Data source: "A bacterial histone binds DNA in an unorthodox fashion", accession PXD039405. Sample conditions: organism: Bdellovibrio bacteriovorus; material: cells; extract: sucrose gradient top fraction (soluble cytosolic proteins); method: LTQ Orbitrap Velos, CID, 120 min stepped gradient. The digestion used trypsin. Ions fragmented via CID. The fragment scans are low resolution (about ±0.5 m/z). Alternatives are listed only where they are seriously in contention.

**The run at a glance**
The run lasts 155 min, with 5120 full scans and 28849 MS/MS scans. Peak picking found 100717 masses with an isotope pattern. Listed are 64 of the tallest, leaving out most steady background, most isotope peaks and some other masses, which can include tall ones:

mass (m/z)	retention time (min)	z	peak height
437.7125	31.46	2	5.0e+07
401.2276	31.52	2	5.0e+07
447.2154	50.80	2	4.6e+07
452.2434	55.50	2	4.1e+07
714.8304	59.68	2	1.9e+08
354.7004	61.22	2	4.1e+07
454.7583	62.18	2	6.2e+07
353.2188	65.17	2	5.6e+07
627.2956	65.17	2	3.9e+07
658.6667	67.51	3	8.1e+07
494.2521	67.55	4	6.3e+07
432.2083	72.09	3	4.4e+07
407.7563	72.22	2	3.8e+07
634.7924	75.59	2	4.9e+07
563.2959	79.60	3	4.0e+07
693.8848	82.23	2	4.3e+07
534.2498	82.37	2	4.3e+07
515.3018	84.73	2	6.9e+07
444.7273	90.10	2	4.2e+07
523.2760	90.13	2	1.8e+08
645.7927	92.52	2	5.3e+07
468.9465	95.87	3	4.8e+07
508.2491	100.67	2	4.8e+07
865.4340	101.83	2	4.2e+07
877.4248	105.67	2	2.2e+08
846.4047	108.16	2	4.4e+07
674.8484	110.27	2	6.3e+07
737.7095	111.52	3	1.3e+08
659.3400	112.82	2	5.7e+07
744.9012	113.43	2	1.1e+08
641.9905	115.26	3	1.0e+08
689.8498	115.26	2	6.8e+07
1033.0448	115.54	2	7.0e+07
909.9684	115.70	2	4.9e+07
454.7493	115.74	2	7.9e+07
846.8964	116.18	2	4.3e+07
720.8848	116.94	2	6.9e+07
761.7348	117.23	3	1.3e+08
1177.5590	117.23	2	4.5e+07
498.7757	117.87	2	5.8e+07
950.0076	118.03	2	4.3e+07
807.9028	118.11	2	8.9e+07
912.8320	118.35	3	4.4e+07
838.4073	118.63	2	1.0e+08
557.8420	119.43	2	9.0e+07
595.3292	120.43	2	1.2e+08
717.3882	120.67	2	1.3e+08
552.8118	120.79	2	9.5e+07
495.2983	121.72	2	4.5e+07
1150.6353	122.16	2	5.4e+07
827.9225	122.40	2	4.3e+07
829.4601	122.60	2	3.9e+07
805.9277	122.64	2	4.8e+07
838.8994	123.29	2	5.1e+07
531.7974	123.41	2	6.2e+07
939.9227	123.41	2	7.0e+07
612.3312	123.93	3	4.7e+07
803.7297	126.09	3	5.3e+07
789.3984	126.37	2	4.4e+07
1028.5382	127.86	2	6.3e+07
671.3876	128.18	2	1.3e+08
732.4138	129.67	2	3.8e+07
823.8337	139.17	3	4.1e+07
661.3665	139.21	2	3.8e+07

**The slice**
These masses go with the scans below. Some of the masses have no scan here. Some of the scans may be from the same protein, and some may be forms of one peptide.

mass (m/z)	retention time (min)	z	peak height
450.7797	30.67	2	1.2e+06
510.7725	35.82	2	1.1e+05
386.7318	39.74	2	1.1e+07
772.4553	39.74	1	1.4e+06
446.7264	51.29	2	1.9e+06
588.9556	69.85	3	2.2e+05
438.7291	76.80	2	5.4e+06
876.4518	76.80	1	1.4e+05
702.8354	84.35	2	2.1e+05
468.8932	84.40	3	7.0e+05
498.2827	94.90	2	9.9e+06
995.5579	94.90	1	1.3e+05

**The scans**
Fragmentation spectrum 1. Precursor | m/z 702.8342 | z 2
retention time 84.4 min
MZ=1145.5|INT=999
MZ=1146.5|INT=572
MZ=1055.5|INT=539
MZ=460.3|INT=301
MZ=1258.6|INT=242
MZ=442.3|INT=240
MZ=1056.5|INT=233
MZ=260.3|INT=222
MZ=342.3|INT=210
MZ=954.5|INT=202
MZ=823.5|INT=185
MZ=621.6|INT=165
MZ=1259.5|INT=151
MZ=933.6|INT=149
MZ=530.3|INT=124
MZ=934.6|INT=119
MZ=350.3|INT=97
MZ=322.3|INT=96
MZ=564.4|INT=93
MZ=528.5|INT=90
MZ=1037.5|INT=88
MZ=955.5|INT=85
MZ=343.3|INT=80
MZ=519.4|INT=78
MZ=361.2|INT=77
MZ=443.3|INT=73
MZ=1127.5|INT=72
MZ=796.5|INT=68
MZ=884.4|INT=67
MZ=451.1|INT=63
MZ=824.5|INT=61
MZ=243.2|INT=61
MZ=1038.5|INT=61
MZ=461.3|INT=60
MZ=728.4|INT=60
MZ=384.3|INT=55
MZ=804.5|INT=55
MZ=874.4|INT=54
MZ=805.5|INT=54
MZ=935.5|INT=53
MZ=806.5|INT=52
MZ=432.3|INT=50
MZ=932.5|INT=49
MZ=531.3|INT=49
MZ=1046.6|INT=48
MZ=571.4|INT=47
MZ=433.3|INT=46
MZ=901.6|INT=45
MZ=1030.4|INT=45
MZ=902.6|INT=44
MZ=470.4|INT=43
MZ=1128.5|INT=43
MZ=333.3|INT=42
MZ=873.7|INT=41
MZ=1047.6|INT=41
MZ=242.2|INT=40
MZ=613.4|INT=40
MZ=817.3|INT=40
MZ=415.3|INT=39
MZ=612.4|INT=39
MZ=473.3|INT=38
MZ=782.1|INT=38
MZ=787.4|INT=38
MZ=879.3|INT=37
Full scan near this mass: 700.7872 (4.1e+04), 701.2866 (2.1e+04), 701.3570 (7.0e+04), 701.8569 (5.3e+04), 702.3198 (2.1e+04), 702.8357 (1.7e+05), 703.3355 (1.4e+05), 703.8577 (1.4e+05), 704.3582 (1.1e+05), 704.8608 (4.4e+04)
Fragment ions:
y(2)-H2O 242.2
y(2)-NH3 243.2
y(2) 260.3
a(2) 322.3
b(2) 350.3
y(8) 2+ 528.5
b(4)-H2O 564.4
y(9) 2+ 621.6
y(6) 823.5
y(6) isotope 824.5
b(6)-NH3 884.4
b(6) 901.6
y(7) 954.5
y(7) isotope 955.5
b(7) 1030.4
y(8)-H2O 1037.5
y(8) 1055.5
y(8) isotope 1056.5
b(8)-H2O 1127.5
b(8) 1145.5
b(8) isotope 1146.5
b(9) 1258.6
b(9) isotope 1259.5
ID: YWTMYREDLK - 99%
From: ABC-type Dipeptide transport protein, periplasmic (dppA, Q6MQU9)

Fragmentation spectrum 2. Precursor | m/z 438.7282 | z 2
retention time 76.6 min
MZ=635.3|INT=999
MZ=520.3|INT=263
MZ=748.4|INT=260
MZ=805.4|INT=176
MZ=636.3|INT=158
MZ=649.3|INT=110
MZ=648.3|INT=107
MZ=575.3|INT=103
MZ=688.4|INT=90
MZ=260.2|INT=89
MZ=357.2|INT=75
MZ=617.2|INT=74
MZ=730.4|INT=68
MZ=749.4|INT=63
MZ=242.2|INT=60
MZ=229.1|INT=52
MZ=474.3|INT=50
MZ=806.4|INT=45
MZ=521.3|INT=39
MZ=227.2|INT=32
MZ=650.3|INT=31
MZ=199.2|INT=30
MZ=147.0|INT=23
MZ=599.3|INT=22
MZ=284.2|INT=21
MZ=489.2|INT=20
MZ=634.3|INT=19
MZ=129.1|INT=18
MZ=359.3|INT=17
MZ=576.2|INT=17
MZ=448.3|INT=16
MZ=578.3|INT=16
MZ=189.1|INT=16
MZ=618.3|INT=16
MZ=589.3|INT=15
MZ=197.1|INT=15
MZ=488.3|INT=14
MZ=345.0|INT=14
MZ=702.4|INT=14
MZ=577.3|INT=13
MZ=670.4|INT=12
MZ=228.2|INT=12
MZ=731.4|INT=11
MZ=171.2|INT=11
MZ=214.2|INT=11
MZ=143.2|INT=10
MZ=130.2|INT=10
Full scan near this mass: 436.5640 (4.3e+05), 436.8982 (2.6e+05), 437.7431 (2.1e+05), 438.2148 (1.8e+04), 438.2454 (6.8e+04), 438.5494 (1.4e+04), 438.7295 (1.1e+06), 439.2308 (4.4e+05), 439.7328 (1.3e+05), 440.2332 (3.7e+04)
Fragment ions:
y(1) 147.0
y(2) 260.2
b(4) 357.2
b(5) 488.3
y(4) 520.3
y(4) isotope 521.3
b(6)-H2O 599.3
b(6) 617.2
y(5) 635.3
y(5) isotope 636.3
y(6) 748.4
y(6) isotope 749.4
y(7) 805.4
y(7) isotope 806.4
ID: AGIDMELK - 99%
From: ABC-type Dipeptide transport protein, periplasmic (dppA, Q6MQU9)

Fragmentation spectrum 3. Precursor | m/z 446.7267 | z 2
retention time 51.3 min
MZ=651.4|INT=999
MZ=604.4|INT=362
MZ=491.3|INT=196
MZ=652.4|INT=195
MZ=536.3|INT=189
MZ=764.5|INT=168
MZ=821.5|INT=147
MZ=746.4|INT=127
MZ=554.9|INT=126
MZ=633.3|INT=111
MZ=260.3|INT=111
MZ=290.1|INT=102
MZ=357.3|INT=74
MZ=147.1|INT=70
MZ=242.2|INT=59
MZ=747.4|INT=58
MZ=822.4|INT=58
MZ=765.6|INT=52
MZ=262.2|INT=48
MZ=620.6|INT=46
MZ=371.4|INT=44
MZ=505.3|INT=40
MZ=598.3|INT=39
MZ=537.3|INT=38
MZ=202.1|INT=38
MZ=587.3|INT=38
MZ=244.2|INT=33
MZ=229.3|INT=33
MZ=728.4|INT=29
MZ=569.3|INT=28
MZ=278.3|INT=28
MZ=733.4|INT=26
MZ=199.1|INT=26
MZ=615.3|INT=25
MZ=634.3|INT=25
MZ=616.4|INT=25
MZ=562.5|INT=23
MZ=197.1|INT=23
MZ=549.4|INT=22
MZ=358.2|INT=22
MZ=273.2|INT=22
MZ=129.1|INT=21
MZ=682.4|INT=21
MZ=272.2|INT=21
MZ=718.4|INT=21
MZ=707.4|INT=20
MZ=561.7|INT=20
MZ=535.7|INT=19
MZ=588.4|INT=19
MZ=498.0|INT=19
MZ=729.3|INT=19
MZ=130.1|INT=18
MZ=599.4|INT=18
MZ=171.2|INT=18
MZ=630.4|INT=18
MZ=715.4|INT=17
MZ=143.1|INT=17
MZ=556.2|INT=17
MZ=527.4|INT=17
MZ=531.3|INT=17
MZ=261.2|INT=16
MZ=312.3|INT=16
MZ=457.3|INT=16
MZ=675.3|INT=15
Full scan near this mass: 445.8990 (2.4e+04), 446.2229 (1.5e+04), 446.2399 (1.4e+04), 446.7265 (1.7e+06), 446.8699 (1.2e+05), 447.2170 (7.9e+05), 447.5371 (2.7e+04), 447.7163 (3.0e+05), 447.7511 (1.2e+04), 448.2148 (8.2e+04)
Relative to scan 2, the neutral mass is about 16.00 Da heavier. Recurring here: that scan's b(4), y(1) and y(2). Moved by the same mass: scan 2's b(6) to 633.3, y(4) to 536.3, y(5) to 651.4, y(6) to 764.5, y(7) to 821.5.
Fragment ions:
y(1) 147.1
y(2) 260.3
b(4) 357.3
b(4) isotope 358.2
y(3)-H2O 371.4
y(4) 536.3
y(4) isotope 537.3
b(6)-H2O 615.3
b(6) 633.3
y(5) 651.4
y(5) isotope 652.4
a(7) 718.4
b(7)-H2O 728.4
b(7) 746.4
y(6) 764.5
y(6) isotope 765.6
y(7) 821.5
y(7) isotope 822.4
ID: AGIDM(ox)ELK - 99%
From: ABC-type Dipeptide transport protein, periplasmic (dppA, Q6MQU9)

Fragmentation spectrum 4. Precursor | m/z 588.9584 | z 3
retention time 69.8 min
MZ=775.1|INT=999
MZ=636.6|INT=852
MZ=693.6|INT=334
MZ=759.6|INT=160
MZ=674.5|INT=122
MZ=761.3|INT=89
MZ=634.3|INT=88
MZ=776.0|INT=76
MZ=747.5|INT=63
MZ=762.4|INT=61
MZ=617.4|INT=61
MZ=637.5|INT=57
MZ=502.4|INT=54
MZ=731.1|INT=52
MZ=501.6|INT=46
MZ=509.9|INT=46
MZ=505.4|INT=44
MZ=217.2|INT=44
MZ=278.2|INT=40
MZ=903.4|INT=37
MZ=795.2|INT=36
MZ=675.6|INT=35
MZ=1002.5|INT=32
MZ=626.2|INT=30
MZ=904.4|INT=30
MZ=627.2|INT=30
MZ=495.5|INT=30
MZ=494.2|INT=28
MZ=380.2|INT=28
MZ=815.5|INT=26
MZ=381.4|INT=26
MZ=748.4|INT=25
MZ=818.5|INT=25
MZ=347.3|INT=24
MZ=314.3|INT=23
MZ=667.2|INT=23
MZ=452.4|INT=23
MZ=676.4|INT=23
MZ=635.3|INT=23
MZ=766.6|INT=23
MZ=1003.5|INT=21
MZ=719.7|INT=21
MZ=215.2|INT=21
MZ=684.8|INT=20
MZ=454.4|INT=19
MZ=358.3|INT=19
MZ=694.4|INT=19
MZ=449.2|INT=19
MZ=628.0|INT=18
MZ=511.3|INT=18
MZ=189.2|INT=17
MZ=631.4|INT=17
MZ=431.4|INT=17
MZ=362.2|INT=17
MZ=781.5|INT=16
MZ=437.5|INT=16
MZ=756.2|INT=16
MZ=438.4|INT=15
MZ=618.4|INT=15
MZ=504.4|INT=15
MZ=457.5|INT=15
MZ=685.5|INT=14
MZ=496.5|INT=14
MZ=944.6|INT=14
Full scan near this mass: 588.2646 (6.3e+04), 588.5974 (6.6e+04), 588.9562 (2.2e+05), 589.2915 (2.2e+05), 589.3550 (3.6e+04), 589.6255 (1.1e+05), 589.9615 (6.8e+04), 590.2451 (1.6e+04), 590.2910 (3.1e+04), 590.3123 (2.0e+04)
Fragment ions:
b(2) 217.2
b(3) 380.2
b(4) 494.2
y(8) 2+ 502.4
y(4) 505.4
b(9) 2+ 509.9
y(5)-NH3 617.4
y(5)-NH3 isotope 618.4
y(5) 634.3
y(5) isotope 635.3
y(11) 2+ 636.6
y(12) 2+ 693.6
y(6) 747.5
y(6) isotope 748.4
b(13) 2+ 761.3
y(13) 2+ 775.1
y(7) 818.5
ID: SEYNPGNK(cam)ALEFNPK - 75%; or another sequence or form - 25%
From: ABC-type Dipeptide transport protein, periplasmic (dppA, Q6MQU9), if the peptide is right

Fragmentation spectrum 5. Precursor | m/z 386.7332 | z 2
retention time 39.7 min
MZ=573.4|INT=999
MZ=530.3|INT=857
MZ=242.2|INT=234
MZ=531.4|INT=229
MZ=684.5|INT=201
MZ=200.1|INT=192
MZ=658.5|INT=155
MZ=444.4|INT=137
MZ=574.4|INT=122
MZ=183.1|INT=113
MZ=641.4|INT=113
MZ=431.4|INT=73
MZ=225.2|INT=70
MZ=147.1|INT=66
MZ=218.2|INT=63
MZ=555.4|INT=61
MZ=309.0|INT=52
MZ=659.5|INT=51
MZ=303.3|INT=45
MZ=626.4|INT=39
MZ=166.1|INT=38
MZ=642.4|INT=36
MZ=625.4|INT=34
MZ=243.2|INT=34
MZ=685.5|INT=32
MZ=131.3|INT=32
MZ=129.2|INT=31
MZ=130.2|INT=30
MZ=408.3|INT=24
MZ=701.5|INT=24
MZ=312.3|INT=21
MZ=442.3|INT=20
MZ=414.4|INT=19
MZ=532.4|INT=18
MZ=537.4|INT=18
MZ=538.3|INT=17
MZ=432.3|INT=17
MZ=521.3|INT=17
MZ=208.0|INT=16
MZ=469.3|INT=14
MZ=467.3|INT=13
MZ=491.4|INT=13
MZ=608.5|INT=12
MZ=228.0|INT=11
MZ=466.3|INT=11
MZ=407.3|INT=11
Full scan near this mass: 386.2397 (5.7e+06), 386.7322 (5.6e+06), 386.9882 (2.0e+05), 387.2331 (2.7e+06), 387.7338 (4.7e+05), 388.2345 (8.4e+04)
Fragment ions:
y(1)-H2O 129.2
y(1) 147.1
b(2)-NH3 183.1
b(2) 200.1
y(2) 218.2
b(3)-NH3 312.3
b(4) 442.3
y(4) 444.4
y(5) 573.4
y(5) isotope 574.4
b(6) 626.4
y(6)-NH3 684.5
y(6)-NH3 isotope 685.5
y(6) 701.5
ID: AQELLAK - 99%
From: ABC-type Dipeptide transport protein, periplasmic (dppA, Q6MQU9)

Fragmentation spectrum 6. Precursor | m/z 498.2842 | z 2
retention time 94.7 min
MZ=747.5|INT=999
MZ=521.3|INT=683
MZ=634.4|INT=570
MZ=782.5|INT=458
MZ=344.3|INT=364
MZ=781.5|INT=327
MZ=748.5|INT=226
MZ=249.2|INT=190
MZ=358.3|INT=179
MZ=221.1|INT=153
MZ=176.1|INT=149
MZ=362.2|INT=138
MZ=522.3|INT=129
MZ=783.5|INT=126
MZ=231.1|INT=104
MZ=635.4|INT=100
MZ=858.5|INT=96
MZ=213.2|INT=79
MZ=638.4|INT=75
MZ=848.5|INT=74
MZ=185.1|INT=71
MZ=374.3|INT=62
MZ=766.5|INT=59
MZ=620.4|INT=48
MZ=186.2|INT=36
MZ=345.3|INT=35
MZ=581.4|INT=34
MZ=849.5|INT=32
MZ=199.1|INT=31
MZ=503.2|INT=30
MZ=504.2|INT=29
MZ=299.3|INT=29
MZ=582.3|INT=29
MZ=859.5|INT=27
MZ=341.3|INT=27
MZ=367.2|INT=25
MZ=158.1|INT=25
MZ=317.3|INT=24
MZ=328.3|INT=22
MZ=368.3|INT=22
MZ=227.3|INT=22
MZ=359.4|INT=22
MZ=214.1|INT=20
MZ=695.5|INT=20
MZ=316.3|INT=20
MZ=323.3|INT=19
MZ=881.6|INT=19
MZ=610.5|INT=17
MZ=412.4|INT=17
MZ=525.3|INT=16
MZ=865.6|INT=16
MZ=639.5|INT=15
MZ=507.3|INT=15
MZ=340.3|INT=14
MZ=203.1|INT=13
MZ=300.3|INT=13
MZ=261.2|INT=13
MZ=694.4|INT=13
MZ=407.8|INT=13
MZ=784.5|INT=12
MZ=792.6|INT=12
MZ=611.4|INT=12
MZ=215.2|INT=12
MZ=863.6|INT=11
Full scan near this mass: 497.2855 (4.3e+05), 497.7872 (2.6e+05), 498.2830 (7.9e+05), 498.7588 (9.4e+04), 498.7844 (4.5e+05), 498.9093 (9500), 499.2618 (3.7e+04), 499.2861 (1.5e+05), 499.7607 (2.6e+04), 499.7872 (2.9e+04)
Fragment ions:
a(2) 221.1
b(2)-H2O 231.1
b(2) 249.2
y(2) 261.2
b(3)-H2O 344.3
y(3) 358.3
y(3) isotope 359.4
b(3) 362.2
y(6) 2+ 374.3
y(4) 521.3
y(4) isotope 522.3
b(5)-H2O 620.4
y(5) 634.4
y(5) isotope 635.4
b(5) 638.4
b(5) isotope 639.5
y(6) 747.5
y(6) isotope 748.5
y(7) 848.5
b(7) 849.5
ID: FTLIYPNK - 99%
From: ABC-type Dipeptide transport protein, periplasmic (dppA, Q6MQU9)

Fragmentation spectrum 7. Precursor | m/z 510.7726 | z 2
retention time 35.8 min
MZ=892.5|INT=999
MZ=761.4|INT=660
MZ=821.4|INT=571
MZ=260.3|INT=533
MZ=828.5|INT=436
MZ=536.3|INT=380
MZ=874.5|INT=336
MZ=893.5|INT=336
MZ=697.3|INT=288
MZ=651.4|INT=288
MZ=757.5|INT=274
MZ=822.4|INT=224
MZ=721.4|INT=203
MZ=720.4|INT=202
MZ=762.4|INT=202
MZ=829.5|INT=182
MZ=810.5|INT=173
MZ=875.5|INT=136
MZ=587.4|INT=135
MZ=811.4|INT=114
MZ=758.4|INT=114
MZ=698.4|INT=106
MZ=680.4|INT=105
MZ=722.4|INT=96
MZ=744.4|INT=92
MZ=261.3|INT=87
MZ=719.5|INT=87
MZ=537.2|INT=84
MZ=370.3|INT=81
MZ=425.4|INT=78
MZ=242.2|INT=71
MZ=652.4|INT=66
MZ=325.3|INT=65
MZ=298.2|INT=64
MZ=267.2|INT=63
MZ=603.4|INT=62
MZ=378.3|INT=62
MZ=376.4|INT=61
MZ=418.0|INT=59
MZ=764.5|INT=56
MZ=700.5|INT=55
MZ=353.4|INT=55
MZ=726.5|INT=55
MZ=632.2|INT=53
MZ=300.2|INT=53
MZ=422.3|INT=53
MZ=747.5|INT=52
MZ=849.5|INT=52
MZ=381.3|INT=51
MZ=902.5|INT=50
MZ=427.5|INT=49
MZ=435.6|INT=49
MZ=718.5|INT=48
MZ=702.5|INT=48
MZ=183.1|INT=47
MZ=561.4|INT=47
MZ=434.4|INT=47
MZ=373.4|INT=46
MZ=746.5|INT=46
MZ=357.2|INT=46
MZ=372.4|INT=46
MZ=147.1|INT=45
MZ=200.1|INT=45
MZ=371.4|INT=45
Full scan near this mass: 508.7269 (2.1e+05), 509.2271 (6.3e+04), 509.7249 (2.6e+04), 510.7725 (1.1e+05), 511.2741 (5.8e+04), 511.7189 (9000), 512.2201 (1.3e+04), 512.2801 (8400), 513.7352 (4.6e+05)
Against scan 3, the neutral mass is about 128.09 Da heavier. Recurring here: scan 3's y(1), y(2), y(4), y(5), y(6) and y(7). Moved by the same mass: that scan's b(6) to 761.4 (b(7) here), b(7) to 874.5 (b(8) here).
Fragment ions:
y(1) 147.1
b(2)-NH3 183.1
b(2) 200.1
y(2)-H2O 242.2
y(2) 260.3
b(4) 370.3
y(4) 536.3
y(4) isotope 537.2
b(6) 632.2
y(5) 651.4
y(5) isotope 652.4
b(7)-NH3 744.4
y(6)-H2O 746.5
b(7) 761.4
b(7) isotope 762.4
y(6) 764.5
y(7) 821.4
y(7) isotope 822.4
b(8) 874.5
y(8) 892.5
y(8) isotope 893.5
ID: KAGIDM(ox)ELK - 99%
From: ABC-type Dipeptide transport protein, periplasmic (dppA, Q6MQU9)

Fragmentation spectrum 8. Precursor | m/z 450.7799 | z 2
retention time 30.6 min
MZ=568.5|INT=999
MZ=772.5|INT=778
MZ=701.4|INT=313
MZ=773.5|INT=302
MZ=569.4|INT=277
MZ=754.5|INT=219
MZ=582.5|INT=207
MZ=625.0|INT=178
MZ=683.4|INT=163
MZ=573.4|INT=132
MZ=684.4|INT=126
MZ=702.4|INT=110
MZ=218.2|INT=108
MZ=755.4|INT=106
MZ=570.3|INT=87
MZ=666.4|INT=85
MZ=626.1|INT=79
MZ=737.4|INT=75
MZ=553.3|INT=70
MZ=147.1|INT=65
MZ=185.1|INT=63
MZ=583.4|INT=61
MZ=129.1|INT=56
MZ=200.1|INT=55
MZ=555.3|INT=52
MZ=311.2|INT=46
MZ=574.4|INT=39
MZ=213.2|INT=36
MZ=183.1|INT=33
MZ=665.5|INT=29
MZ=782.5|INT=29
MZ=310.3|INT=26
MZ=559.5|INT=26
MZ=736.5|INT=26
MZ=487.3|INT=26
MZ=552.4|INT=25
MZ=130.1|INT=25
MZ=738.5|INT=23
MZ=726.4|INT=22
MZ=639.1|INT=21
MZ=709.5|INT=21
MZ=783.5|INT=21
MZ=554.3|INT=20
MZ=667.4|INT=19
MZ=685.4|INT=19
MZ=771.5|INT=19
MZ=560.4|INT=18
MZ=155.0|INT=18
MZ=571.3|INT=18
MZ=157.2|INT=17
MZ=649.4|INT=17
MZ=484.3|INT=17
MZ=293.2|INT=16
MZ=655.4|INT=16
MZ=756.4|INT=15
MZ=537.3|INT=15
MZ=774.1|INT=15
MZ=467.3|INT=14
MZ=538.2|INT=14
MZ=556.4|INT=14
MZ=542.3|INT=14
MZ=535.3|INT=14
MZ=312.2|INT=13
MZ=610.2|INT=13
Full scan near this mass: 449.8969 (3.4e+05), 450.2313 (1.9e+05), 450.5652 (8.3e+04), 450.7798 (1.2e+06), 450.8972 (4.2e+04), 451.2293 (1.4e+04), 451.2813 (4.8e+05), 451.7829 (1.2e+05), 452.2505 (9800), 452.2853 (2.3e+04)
Against scan 5, the neutral mass is about 128.09 Da heavier. Recurring here: scan 5's y(1), y(2), y(5) and y(6). Moved by the same mass: that scan's b(6) to 754.5 (b(7) here).
Fragment ions:
y(1)-H2O 129.1
y(1) 147.1
b(2)-NH3 183.1
y(2) 218.2
b(3)-H2O 310.3
b(3)-NH3 311.2
b(5)-H2O 552.4
b(5)-NH3 553.3
b(5)-NH3 isotope 554.3
y(5)-H2O 555.3
y(5) 573.4
y(5) isotope 574.4
b(6)-H2O 665.5
b(6)-NH3 666.4
b(6)-NH3 isotope 667.4
b(6) 683.4
y(6) 701.4
y(6) isotope 702.4
b(7)-H2O 736.5
b(7)-NH3 737.4
b(7)-NH3 isotope 738.5
b(7) 754.5
y(7) 772.5
y(7) isotope 773.5
ID: KAQELLAK - 99%
From: ABC-type Dipeptide transport protein, periplasmic (dppA, Q6MQU9)

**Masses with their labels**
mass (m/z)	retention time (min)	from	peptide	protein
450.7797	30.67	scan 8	KAQELLAK	dppA
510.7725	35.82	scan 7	KAGIDM(ox)ELK	dppA
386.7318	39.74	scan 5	AQELLAK	dppA
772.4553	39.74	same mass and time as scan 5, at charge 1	AQELLAK	dppA
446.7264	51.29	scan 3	AGIDM(ox)ELK	dppA
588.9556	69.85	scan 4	SEYNPGNK(cam)ALEFNPK (uncertain)	dppA, if the peptide is right
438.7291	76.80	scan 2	AGIDMELK	dppA
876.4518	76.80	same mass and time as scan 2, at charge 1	AGIDMELK	dppA
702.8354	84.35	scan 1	YWTMYREDLK	dppA
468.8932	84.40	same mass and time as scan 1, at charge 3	YWTMYREDLK	dppA
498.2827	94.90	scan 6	FTLIYPNK	dppA
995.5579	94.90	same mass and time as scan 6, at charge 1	FTLIYPNK	dppA

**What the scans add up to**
- Scans 1, 2, 3, 5, 6, 7 and 8: 6 peptides of ABC-type Dipeptide transport protein, periplasmic (dppA, Q6MQU9). These scans cover residues 351-358, 383-390 and 395-413 of its 540 residues. Scan 4 may belong here too.